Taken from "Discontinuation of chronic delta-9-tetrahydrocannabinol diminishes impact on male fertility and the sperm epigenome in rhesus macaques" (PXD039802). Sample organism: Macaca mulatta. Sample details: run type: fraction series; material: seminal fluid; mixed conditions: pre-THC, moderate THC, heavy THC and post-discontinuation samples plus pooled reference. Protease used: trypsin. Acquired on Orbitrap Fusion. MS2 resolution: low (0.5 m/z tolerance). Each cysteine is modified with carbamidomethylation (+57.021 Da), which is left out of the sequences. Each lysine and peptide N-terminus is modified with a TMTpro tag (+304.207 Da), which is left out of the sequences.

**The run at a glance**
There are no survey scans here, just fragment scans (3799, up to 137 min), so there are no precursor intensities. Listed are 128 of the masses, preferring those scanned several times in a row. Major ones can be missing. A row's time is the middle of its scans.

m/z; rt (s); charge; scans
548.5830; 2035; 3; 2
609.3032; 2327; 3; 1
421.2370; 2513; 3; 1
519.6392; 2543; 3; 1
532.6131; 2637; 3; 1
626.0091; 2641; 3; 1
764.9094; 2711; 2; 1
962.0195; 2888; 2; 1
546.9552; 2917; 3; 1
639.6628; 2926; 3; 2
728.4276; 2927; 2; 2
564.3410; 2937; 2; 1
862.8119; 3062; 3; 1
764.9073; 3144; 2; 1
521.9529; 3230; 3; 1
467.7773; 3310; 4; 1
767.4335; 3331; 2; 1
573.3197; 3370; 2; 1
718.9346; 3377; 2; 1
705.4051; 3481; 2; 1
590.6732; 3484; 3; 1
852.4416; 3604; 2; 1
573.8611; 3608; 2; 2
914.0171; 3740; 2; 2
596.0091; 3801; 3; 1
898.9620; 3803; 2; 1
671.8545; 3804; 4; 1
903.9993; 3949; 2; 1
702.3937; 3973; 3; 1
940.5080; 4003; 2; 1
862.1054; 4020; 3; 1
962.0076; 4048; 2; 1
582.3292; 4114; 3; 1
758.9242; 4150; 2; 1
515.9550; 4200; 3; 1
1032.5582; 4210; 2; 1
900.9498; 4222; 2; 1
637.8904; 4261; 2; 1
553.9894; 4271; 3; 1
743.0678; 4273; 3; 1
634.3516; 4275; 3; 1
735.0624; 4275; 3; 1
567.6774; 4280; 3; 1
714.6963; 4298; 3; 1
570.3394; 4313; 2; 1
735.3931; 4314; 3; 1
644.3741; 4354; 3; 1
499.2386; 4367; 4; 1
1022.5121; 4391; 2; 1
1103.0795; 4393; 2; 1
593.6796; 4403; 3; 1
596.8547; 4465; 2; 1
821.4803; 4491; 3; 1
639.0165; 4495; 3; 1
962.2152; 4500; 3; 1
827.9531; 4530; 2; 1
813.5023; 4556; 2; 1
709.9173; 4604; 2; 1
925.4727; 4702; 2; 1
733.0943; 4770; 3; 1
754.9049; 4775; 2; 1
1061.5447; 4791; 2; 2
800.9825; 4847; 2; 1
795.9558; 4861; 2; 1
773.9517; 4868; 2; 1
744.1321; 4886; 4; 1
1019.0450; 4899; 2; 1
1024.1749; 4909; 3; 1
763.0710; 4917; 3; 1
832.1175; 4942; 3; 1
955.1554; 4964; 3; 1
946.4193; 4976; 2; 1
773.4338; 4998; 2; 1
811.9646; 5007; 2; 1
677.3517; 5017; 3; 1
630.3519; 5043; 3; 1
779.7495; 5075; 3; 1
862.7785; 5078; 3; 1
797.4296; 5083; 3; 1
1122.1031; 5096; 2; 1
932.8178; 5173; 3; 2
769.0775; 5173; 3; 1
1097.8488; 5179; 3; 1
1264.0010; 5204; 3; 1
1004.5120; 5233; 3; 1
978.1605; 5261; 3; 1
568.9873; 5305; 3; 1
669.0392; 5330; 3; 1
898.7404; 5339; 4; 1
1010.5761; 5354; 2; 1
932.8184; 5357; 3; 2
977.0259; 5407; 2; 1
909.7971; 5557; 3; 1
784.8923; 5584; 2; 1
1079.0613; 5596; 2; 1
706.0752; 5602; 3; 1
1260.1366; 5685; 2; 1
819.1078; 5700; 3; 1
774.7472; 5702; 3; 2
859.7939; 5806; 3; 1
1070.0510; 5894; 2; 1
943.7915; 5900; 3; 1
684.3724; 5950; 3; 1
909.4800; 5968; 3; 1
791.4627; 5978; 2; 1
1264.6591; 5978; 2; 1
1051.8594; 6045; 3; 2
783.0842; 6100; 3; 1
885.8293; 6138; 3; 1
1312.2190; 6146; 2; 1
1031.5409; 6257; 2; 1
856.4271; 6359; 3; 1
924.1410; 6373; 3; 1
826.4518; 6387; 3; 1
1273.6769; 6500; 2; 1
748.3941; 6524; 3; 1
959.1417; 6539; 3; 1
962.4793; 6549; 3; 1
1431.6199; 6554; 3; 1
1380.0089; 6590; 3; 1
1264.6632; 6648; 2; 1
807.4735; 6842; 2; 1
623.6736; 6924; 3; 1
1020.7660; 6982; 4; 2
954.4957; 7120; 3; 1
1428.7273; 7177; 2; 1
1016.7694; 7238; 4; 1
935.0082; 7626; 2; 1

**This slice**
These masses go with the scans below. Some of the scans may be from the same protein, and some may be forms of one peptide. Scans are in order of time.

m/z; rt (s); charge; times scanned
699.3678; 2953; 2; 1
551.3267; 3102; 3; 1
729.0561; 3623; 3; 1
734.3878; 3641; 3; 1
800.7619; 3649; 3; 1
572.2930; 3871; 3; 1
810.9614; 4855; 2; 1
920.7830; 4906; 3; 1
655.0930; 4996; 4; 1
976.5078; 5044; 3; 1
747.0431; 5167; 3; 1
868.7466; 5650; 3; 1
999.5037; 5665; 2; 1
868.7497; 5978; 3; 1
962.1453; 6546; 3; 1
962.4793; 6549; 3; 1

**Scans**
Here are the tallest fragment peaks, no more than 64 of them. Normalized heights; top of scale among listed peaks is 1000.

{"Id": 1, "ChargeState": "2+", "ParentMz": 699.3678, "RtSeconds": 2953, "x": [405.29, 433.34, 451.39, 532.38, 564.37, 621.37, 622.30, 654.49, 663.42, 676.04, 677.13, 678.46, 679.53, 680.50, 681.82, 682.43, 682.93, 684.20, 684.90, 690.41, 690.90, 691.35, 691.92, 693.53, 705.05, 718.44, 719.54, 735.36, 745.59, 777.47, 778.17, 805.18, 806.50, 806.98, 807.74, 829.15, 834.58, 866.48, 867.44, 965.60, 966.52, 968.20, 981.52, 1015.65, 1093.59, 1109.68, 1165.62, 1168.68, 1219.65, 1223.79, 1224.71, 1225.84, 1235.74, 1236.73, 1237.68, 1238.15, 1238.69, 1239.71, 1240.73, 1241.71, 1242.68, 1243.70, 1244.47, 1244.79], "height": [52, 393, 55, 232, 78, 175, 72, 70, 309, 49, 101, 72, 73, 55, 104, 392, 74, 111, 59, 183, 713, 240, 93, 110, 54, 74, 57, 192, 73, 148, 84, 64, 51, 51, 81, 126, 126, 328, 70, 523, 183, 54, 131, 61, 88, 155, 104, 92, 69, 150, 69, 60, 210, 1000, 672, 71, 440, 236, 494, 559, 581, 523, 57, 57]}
Likeliest peptide: QVMNGFQNR (0.99)
Protein: Cathepsin L (CTSL, F6VSF4)
Peak identities: 564.37 is y4, 621.37 is y5, 735.36 is y6, 866.48 is y7, 965.60 is y8, 433.34 is b1, 532.38 is b2, 663.42 is b3, 777.47 is b4, 834.58 is b5, 981.52 is b6, 1109.68 is b7, 1223.79 is b8, 718.44 is y6-NH3, 405.29 is a1, 806.50 is a5, 690.41 is precursor-H2O^2+, 622.30 is y5 isotope, 867.44 is y7 isotope, 966.52 is y8 isotope, 1224.71 is b8 isotope

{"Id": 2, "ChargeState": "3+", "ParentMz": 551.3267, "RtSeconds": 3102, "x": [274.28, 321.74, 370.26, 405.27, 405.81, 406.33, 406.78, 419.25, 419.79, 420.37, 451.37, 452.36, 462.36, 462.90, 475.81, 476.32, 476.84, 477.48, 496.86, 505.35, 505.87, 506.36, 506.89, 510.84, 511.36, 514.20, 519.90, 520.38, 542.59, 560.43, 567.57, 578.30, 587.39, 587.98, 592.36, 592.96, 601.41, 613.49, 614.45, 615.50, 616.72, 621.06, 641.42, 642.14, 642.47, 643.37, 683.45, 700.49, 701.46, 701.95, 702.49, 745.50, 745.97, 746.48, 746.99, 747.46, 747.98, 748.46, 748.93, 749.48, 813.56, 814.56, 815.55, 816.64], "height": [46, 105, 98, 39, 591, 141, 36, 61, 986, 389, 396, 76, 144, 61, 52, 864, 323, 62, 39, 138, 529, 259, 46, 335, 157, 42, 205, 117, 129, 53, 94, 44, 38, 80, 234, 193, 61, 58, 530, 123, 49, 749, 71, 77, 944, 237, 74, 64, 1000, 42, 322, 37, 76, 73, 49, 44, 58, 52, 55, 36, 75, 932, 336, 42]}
Likeliest peptide: AEHPVISYK (0.99)
Protein: Semaphorin-5A (SEMA5A, F6TR62)
Peak identities: 451.37 is y1, 614.45 is y2, 701.46 is y3, 814.56 is y4, 505.87 is y6^2+, 505.35 is b2, 642.47 is b3, 321.74 is b3^2+, 370.26 is b4^2+, 419.79 is b5^2+, 476.32 is b6^2+, 519.90 is b7^2+, 601.41 is b8^2+, 683.45 is y3-H2O, 592.36 is b8-H2O^2+, 452.36 is y1 isotope, 615.50 is y2 isotope, 643.37 is b3 isotope, 815.55 is y4 isotope

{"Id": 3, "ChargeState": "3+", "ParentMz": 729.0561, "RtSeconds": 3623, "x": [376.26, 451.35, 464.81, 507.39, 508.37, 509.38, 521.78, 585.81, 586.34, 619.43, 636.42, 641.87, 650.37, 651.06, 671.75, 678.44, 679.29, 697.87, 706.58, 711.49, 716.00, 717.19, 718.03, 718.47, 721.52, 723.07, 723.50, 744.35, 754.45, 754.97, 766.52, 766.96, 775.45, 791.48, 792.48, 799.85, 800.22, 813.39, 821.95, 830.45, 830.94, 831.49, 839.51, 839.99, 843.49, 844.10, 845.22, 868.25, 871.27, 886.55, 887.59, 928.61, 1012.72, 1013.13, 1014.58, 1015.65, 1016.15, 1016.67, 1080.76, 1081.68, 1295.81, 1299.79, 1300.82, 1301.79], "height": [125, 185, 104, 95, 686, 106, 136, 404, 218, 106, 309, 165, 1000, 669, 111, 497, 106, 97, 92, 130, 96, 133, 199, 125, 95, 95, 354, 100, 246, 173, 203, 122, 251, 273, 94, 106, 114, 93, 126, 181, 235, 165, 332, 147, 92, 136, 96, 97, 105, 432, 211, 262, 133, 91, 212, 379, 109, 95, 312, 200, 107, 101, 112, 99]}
Likeliest peptide: MIELHNQEYSQGK (0.99)
Protein: Cathepsin L (CTSL, F6VSF4)
Peak identities: 451.35 is y1, 508.37 is y2, 636.42 is y3, 723.50 is y4, 886.55 is y5, 1015.65 is y6, 697.87 is y9^2+, 754.45 is y10^2+, 678.44 is b3, 791.48 is b4, 928.61 is b5, 464.81 is b5^2+, 521.78 is b6^2+, 585.81 is b7^2+, 1299.79 is b8, 775.45 is b10^2+, 839.51 is b11^2+, 868.25 is b12^2+, 619.43 is y3-NH3, 766.52 is b10-H2O^2+, 830.45 is b11-H2O^2+, 650.37 is b8^2+ or a3, 509.38 is y2 isotope, 679.29 is b3 isotope, 792.48 is b4 isotope, 887.59 is y5 isotope

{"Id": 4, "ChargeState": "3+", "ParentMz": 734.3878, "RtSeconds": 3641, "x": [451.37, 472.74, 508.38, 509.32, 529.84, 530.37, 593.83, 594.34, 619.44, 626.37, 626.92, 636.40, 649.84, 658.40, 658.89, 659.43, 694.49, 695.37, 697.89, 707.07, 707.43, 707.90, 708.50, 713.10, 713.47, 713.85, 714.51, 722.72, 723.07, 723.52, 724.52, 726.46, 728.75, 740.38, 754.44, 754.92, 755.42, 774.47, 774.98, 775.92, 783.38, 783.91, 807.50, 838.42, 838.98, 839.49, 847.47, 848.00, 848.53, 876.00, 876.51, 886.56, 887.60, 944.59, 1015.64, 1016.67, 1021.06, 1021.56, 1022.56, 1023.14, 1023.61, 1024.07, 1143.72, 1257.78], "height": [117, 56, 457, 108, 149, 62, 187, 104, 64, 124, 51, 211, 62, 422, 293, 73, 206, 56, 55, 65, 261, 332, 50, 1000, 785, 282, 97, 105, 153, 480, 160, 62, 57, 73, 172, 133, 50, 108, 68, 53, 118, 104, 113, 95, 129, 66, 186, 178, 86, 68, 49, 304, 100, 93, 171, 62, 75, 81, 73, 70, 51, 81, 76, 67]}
Against scan 3, the neutral mass is about 16.00 Da heavier. Recurring here: scan 3's y1, y2, y3, y4, y5, y6, y9^2+ and y10^2+. Shifted by that mass, divided by the ion's charge: that scan's b3 to 694.49, b4 to 807.50, b5 to 944.59, b6^2+ to 529.84, b7^2+ to 593.83.
Likeliest peptide: M[Oxidation]IELHNQEYSQGK (0.99)
Protein: Cathepsin L (CTSL, F6VSF4)
Peak identities: 451.37 is y1, 508.38 is y2, 636.40 is y3, 723.52 is y4, 886.56 is y5, 1015.64 is y6, 1143.72 is y7, 1257.78 is y8, 697.89 is y9^2+, 754.44 is y10^2+, 694.49 is b3, 807.50 is b4, 944.59 is b5, 529.84 is b6^2+, 593.83 is b7^2+, 658.40 is b8^2+, 783.38 is b10^2+, 847.47 is b11^2+, 619.44 is y3-NH3, 774.47 is b10-H2O^2+, 838.42 is b11-H2O^2+, 509.32 is y2 isotope, 695.37 is b3 isotope, 724.52 is y4 isotope, 887.60 is y5 isotope, 1016.67 is y6 isotope

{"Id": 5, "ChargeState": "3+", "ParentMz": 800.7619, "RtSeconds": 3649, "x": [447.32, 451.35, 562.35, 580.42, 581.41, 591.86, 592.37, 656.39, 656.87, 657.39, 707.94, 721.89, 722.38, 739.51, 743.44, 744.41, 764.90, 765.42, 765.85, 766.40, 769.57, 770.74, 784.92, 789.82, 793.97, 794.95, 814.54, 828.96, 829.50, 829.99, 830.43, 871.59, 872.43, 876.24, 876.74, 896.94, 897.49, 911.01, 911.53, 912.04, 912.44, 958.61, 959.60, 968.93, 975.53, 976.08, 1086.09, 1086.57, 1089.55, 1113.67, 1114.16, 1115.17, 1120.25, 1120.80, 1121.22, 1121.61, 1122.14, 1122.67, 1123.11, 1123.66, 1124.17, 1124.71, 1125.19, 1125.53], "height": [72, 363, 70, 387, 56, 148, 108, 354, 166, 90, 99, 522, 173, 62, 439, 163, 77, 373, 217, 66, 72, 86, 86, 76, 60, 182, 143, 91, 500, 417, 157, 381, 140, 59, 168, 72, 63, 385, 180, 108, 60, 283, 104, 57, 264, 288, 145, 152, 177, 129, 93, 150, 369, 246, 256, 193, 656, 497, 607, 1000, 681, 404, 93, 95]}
Likeliest peptide: KGVCEEMSGAYEK (0.99)
Protein: Protein AMBP (AMBP, A0A5F8A822)
Peak identities: 451.35 is y1, 580.42 is y2, 743.44 is y3, 814.54 is y4, 871.59 is y5, 958.61 is y6, 1089.55 is y7, 447.32 is b3^2+, 591.86 is b5^2+, 656.39 is b6^2+, 721.89 is b7^2+, 765.42 is b8^2+, 793.97 is b9^2+, 829.50 is b10^2+, 911.01 is b11^2+, 975.53 is b12^2+, 562.35 is y2-H2O, 581.41 is y2 isotope, 744.41 is y3 isotope, 872.43 is y5 isotope, 959.60 is y6 isotope

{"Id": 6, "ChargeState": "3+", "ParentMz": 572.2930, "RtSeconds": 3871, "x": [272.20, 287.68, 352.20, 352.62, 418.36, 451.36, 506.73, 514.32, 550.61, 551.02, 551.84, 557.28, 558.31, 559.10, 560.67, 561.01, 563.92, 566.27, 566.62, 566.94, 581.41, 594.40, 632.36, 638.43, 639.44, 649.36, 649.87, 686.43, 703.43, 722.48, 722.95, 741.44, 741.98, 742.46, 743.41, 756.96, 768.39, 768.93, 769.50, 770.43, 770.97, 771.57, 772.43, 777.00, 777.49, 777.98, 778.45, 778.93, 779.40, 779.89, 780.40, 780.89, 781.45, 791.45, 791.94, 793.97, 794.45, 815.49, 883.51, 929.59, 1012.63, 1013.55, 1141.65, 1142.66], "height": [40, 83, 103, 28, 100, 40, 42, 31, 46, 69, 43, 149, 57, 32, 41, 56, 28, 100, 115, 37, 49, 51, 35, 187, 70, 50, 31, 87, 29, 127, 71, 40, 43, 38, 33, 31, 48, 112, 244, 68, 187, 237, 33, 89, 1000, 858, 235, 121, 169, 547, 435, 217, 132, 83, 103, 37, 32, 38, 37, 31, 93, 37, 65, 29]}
Likeliest peptide: LYGMNEEGWRR (0.99)
Protein: Cathepsin L (CTSL, F6VSF4)
Peak identities: 287.68 is y4^2+, 703.43 is y5, 352.20 is y5^2+, 649.36 is y10^2+, 418.36 is b1, 581.41 is b2, 638.43 is b3, 769.50 is b4, 883.51 is b5, 1012.63 is b6, 1141.65 is b7, 770.97 is b10^2+, 557.28 is y4-NH3, 686.43 is y5-NH3, 741.44 is a4, 566.62 is precursor-H2O^3+, 558.31 is y4-NH3 isotope, 639.44 is b3 isotope, 770.43 is b4 isotope, 1013.55 is b6 isotope, 1142.66 is b7 isotope

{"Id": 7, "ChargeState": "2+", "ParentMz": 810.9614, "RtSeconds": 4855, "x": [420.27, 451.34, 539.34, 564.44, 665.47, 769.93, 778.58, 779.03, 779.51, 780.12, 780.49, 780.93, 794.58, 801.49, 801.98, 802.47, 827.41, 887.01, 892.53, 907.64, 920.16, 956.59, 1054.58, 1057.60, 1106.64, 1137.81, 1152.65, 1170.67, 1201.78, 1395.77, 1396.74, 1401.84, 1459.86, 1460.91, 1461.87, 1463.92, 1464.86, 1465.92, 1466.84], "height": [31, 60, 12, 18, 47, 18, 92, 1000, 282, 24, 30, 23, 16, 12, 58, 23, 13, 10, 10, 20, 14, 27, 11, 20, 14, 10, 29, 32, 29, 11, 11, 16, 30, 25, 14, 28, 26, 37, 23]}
Likeliest peptide: DFM[Oxidation]LETIK (0.99)
Protein: Hyaluronidase (EGK_14090, A0A8J8Y560)
Peak identities: 451.34 is y1, 564.44 is y2, 665.47 is y3, 907.64 is y5, 1201.78 is y7, 420.27 is b1, 956.59 is b5, 1057.60 is b6, 1170.67 is b7, 1152.65 is b7-H2O, 539.34 is a2, 801.98 is precursor-H2O^2+

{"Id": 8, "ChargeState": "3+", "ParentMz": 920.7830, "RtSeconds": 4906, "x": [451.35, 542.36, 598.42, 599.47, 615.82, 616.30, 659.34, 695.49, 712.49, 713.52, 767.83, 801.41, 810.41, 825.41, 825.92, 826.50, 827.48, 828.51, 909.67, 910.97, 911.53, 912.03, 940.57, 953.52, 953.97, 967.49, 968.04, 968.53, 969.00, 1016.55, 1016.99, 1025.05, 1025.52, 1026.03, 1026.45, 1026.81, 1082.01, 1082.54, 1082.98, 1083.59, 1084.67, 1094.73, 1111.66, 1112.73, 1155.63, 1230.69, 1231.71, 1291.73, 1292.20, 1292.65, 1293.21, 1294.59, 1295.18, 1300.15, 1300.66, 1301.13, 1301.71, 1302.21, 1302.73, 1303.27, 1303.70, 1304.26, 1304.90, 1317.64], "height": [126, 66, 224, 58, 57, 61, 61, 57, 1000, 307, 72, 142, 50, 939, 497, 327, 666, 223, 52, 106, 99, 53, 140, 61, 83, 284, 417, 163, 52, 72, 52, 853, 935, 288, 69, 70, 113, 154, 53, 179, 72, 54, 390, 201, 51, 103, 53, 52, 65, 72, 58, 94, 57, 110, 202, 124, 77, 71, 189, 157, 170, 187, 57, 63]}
Likeliest peptide: RCESFVFSGCDGNLN[Deamidated]NFK (0.95)
Protein: Serine peptidase inhibitor, Kunitz type 4 (SPINT4, F7E004)
Peak identities: 451.35 is y1, 598.42 is y2, 712.49 is y3, 827.48 is y4, 940.57 is y5, 1111.66 is y7, 1083.59 is b6, 542.36 is b6^2+, 1230.69 is b7, 615.82 is b7^2+, 1317.64 is b8, 659.34 is b8^2+, 767.83 is b10^2+, 825.41 is b11^2+, 910.97 is b13^2+, 1025.05 is b15^2+, 1082.01 is b16^2+, 1155.63 is b17^2+, 695.49 is y3-NH3, 810.41 is y4-NH3, 953.52 is y14-H2O^2+, 1300.66 is b8-NH3, 967.49 is b14^2+ or b5-NH3, 599.47 is y2 isotope, 713.52 is y3 isotope, 828.51 is y4 isotope, 1084.67 is b6 isotope, 1112.73 is y7 isotope, 1231.71 is b7 isotope

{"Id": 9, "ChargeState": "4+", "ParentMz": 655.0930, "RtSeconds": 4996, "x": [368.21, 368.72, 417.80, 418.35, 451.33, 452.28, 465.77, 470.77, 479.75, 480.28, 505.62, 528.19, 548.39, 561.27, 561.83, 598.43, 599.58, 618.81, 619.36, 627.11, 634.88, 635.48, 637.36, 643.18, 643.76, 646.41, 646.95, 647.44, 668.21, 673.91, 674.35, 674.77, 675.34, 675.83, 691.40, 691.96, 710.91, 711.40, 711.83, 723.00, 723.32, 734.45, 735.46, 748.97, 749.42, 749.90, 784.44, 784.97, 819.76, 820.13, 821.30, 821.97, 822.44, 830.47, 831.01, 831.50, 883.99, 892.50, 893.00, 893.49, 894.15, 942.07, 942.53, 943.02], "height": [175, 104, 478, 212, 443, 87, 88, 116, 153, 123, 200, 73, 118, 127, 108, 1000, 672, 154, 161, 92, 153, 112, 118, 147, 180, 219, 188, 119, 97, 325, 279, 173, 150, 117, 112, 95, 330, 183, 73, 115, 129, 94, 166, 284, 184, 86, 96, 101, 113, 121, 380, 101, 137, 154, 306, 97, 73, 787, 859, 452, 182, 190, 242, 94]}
Likeliest peptide: VNESSHYDLAFTDVHFK (0.99)
Protein: Tripeptidyl-peptidase 2 (TPP2, F7HFA8)
Peak identities: 451.33 is y1, 598.43 is y2, 735.46 is y3, 634.88 is y8^2+, 691.40 is y9^2+, 748.97 is y10^2+, 830.47 is y11^2+, 734.45 is b4, 821.30 is b5, 479.75 is b6^2+, 561.27 is b7^2+, 618.81 is b8^2+, 710.91 is b10^2+, 784.44 is b11^2+, 892.50 is b13^2+, 942.07 is b14^2+, 417.80 is y4^2+ or y8-H2O^3+, 452.28 is y1 isotope

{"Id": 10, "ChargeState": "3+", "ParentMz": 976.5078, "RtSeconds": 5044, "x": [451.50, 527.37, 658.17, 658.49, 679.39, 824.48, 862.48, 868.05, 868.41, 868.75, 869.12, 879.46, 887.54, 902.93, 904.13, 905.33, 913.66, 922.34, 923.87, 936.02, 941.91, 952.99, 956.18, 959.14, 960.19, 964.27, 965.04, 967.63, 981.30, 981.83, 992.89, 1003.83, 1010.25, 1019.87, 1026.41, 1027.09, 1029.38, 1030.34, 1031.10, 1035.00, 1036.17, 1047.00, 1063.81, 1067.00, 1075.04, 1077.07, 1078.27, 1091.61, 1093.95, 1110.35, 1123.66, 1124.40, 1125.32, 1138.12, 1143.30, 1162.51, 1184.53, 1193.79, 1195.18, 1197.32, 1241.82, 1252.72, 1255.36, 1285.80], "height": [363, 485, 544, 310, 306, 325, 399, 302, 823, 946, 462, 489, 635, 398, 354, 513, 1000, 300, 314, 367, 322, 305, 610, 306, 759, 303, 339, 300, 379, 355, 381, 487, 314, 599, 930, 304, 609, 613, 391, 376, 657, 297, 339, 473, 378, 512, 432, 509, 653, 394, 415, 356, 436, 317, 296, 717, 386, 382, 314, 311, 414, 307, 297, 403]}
Likeliest peptide: NLDHGVLVVGYGFEGANSDNNK (0.90)
Protein: a variant or close relative of Cathepsin L (CTSL, F6VSF4)
Peak identities: 451.50 is y1, 679.39 is y3, 1123.66 is y8, 1252.72 is y9, 1255.36 is y21^2+, 902.93 is b14^2+, 1125.32 is b19^2+, 922.34 is b15-H2O^2+ or b6-H2O

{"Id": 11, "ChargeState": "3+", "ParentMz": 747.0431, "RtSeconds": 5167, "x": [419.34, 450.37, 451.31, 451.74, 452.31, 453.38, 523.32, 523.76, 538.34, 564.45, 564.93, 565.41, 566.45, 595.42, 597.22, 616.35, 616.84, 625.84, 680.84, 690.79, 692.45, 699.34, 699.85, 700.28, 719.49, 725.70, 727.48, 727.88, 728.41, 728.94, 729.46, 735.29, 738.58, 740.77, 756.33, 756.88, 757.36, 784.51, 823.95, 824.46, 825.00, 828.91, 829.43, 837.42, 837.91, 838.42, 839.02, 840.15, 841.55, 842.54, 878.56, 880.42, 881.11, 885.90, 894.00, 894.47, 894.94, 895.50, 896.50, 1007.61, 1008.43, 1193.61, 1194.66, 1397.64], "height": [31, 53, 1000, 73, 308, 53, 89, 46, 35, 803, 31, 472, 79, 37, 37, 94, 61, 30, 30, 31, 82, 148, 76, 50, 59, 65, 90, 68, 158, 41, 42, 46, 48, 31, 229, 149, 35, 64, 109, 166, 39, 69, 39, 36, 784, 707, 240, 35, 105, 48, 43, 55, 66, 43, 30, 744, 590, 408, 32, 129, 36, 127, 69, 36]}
Likeliest peptide: NSWGEEWGM[Oxidation]GGYIK at M+1 (0.99)
Protein: Cathepsin L (CTSL, F6VSF4)
Peak identities: 451.31 is y1, 564.45 is y2, 727.48 is y3, 784.51 is y4, 841.55 is y5, 523.32 is y7^2+, 616.35 is y8^2+, 680.84 is y9^2+, 419.34 is b1, 692.45 is b3, 878.56 is b5, 1007.61 is b6, 1193.61 is b7, 625.84 is b8^2+, 1397.64 is b9, 699.34 is b9^2+, 727.88 is b10^2+, 756.33 is b11^2+, 837.91 is b12^2+, 894.47 is b13^2+, 824.46 is y5-NH3, 828.91 is b12-H2O^2+, 842.54 is y5 isotope, 1008.43 is b6 isotope, 1194.66 is b7 isotope

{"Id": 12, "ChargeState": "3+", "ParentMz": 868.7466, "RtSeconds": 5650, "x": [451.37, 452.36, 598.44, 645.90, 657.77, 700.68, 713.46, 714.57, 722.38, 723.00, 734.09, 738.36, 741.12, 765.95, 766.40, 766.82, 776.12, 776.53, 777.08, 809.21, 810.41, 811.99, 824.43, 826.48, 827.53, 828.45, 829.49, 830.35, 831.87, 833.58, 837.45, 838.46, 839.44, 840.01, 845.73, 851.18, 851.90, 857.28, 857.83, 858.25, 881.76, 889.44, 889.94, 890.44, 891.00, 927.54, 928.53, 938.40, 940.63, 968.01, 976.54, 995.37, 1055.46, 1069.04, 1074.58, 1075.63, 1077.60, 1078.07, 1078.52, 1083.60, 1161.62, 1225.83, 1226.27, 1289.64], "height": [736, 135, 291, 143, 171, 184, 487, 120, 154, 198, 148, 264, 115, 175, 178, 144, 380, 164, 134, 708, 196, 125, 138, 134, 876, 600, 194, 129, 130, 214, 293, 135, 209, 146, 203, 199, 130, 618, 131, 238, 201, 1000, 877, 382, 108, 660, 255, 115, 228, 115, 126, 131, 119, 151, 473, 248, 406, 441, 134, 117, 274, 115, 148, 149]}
Against scan 8, the neutral mass is about 156.11 Da lighter. Shared peaks include scan 8's y1, y2, y4 and y5. Shifted by that mass, divided by the ion's charge: scan 8's b6 to 927.54 (b5 here), b7 to 1074.58 (b6 here), b8 to 1161.62 (b7 here), b17^2+ to 1077.60 (b16^2+ here).
Likeliest peptide: CESFVFSGCDGNLNN[Deamidated]FK (0.85); or CESFVFSGCDGNLN[Deamidated]NFK (0.15)
Protein: Serine peptidase inhibitor, Kunitz type 4 (SPINT4, F7E004)
Peak identities for the first candidate: 451.37 is y1, 598.44 is y2, 713.46 is y3, 827.53 is y4, 940.63 is y5, 722.38 is y10^2+, 765.95 is y11^2+, 839.44 is y12^2+, 927.54 is b5, 1074.58 is b6, 1161.62 is b7, 776.12 is b11^2+, 1077.60 is b16^2+, 738.36 is b10-H2O^2+, 452.36 is y1 isotope, 714.57 is y3 isotope, 928.53 is b5 isotope, 1075.63 is b6 isotope

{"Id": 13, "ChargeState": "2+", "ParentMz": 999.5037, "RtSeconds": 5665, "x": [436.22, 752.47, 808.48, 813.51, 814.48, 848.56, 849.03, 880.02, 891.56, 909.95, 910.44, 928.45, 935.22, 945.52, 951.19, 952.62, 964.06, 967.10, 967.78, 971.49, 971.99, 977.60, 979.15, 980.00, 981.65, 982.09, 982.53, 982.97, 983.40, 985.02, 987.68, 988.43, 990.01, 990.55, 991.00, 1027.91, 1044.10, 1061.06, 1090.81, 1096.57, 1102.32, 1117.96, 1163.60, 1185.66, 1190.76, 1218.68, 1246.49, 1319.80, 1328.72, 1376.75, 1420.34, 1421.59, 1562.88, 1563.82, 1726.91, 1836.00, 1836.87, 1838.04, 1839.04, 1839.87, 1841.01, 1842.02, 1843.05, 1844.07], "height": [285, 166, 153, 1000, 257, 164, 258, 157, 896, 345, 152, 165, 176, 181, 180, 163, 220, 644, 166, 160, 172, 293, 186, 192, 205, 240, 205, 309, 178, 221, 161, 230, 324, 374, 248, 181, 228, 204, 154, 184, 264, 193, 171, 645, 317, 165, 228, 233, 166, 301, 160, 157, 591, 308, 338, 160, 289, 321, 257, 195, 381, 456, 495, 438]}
Likeliest peptide: MWGEYVDNTNLVPR (0.99)
Protein: Beta-hexosaminidase (HEXA, F7GQ07)
Peak identities: 813.51 is y7, 928.45 is y8, 1190.76 is y10, 1319.80 is y11, 1376.75 is y12, 1562.88 is y13, 436.22 is b1, 808.48 is b4, 971.49 is b5, 1185.66 is b7, 1726.91 is b12, 910.44 is y8-H2O, 990.55 is precursor-H2O^2+, 814.48 is y7 isotope, 1563.82 is y13 isotope

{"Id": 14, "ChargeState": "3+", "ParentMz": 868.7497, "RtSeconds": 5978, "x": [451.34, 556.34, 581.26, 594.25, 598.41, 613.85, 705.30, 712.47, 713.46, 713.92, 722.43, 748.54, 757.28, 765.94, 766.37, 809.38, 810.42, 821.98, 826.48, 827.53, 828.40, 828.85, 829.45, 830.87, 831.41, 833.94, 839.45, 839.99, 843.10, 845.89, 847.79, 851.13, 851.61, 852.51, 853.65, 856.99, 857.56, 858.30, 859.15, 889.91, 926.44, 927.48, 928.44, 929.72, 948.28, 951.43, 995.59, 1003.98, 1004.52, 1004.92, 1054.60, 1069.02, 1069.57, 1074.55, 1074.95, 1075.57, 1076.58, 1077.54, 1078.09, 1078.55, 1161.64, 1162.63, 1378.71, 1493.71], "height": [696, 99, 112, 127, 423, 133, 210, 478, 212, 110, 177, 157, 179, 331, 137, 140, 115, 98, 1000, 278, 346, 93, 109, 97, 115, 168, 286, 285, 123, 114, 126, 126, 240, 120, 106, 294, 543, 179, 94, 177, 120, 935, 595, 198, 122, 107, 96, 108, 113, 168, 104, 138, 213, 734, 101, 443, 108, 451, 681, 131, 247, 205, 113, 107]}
The same precursor as scan 12, but 5 min later. A modification may sit on another residue here, which would move the fragments between the two sites. Shared peaks include that scan's b6, b7, b16^2+, y1, y2, y10^2+, y11^2+ and y12^2+.
Likeliest peptide: CESFVFSGCDGN[Deamidated]LNNFK (0.90)
Protein: Serine peptidase inhibitor, Kunitz type 4 (SPINT4, F7E004)
Peak identities: 451.34 is y1, 598.41 is y2, 712.47 is y3, 826.48 is y4, 1054.60 is y6, 556.34 is y7^2+, 613.85 is y8^2+, 722.43 is y10^2+, 765.94 is y11^2+, 839.45 is y12^2+, 594.25 is b2, 828.40 is b4, 927.48 is b5, 1074.55 is b6, 1161.64 is b7, 1378.71 is b9, 1493.71 is b10, 889.91 is b13^2+, 1003.98 is b15^2+, 1077.54 is b16^2+, 713.46 is y3 isotope, 827.53 is y4 isotope, 928.44 is b5 isotope, 1162.63 is b7 isotope

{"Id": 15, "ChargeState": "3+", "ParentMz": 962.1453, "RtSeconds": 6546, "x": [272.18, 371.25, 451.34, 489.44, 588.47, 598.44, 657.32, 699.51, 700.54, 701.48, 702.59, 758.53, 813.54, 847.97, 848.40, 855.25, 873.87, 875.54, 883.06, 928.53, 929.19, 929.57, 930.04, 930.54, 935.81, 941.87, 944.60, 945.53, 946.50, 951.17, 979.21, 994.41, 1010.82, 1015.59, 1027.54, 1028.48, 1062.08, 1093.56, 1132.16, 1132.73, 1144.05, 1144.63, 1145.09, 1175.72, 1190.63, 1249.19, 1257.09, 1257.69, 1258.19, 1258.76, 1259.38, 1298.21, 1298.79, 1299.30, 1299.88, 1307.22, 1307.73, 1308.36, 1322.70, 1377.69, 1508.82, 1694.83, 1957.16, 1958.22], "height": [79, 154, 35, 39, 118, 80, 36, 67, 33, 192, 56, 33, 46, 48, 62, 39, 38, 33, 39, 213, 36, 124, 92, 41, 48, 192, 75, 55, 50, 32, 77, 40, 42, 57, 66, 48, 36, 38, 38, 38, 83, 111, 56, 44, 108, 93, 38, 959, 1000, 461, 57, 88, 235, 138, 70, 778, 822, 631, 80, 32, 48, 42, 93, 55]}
Relative to scan 13, this peptide measures about 886.42 Da heavier. Shared peaks include that scan's y7, y8 and y10. Shifted by that mass: scan 13's b1 to 1322.70 (b10 here), b4 to 1694.83 (b13 here).
Likeliest peptide: ALVIGGEACM[Oxidation]WGEYVDNTNLVPR (0.99)
Protein: Beta-hexosaminidase (HEXA, F7GQ07)
Peak identities: 272.18 is y2, 371.25 is y3, 598.44 is y5, 699.51 is y6, 813.54 is y7, 928.53 is y8, 1027.54 is y9, 1190.63 is y10, 489.44 is b2, 588.47 is b3, 701.48 is b4, 758.53 is b5, 944.60 is b7, 1015.59 is b8, 1175.72 is b9, 1322.70 is b10, 1508.82 is b11, 1694.83 is b13, 847.97 is b13^2+, 1957.16 is b15, 979.21 is b15^2+, 1093.56 is b17^2+, 1144.05 is b18^2+, 1257.69 is b20^2+, 1307.22 is b21^2+, 1298.21 is b21-H2O^2+, 700.54 is y6 isotope, 702.59 is b4 isotope, 945.53 is b7 isotope, 1028.48 is y9 isotope, 1958.22 is b15 isotope

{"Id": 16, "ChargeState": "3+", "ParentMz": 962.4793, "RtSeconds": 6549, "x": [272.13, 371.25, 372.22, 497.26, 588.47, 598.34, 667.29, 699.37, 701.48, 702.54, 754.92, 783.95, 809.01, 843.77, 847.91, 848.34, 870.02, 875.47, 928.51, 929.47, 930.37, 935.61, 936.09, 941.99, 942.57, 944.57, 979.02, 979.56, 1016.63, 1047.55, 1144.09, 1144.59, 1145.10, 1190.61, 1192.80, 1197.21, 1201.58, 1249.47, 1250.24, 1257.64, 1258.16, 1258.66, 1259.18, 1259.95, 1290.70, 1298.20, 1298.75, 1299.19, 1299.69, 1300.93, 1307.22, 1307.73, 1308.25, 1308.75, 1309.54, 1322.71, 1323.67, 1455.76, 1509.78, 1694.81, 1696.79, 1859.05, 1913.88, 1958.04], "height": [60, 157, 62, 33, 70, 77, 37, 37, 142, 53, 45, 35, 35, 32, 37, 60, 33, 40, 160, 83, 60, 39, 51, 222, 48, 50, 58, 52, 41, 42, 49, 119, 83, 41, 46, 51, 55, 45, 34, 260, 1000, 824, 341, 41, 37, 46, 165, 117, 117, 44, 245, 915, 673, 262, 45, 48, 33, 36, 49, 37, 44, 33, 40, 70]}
Likeliest peptide: ALVIGGEACM[Oxidation]WGEYVDNTNLVPR at M+1 (0.75)
Protein: Beta-hexosaminidase (HEXA, F7GQ07), if the peptide is right
Peak identities: 272.13 is y2, 371.25 is y3, 598.34 is y5, 699.37 is y6, 928.51 is y8, 1190.61 is y10, 935.61 is y15^2+, 588.47 is b3, 701.48 is b4, 944.57 is b7, 1322.71 is b10, 754.92 is b11^2+, 1694.81 is b13, 847.91 is b13^2+, 979.02 is b15^2+, 1144.09 is b18^2+, 1257.64 is b20^2+, 1307.22 is b21^2+, 1298.20 is b21-H2O^2+, 702.54 is b4 isotope, 1323.67 is b10 isotope

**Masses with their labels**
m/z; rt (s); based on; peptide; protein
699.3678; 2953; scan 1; QVMNGFQNR; CTSL
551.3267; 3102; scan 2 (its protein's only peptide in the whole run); AEHPVISYK; SEMA5A (rests on one peptide)
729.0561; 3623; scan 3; MIELHNQEYSQGK; CTSL
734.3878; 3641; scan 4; M[Oxidation]IELHNQEYSQGK; CTSL
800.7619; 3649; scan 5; KGVCEEMSGAYEK; AMBP
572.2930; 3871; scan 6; LYGMNEEGWRR; CTSL
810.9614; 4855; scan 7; DFM[Oxidation]LETIK; Hyaluronidase (A0A8J8Y560)
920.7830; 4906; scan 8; RCESFVFSGCDGNLN[Deamidated]NFK; SPINT4
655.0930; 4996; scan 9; VNESSHYDLAFTDVHFK; TPP2
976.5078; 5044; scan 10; NLDHGVLVVGYGFEGANSDNNK; a variant or close relative of CTSL
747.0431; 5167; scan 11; NSWGEEWGM[Oxidation]GGYIK at M+1; CTSL
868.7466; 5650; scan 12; CESFVFSGCDGNLNN[Deamidated]FK (site uncertain); SPINT4
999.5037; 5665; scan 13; MWGEYVDNTNLVPR; HEXA
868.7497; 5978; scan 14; CESFVFSGCDGN[Deamidated]LNNFK; SPINT4
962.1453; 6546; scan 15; ALVIGGEACM[Oxidation]WGEYVDNTNLVPR; HEXA
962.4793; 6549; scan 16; ALVIGGEACM[Oxidation]WGEYVDNTNLVPR at M+1 (uncertain); HEXA, if the peptide is right

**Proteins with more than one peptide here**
- Scans 1, 3, 4, 6, 10 and 11: 5 peptides of Cathepsin L (CTSL, F6VSF4) or of its close relatives.
- Scans 8, 12 and 14: 2 peptides of Serine peptidase inhibitor, Kunitz type 4 (SPINT4, F7E004). These scans cover residues 65-82 of its 101 residues.
- Scans 13 and 15: 2 peptides of Beta-hexosaminidase (HEXA, F7GQ07). These scans cover residues 450-472 of its 554 residues. Scan 16 may belong here too.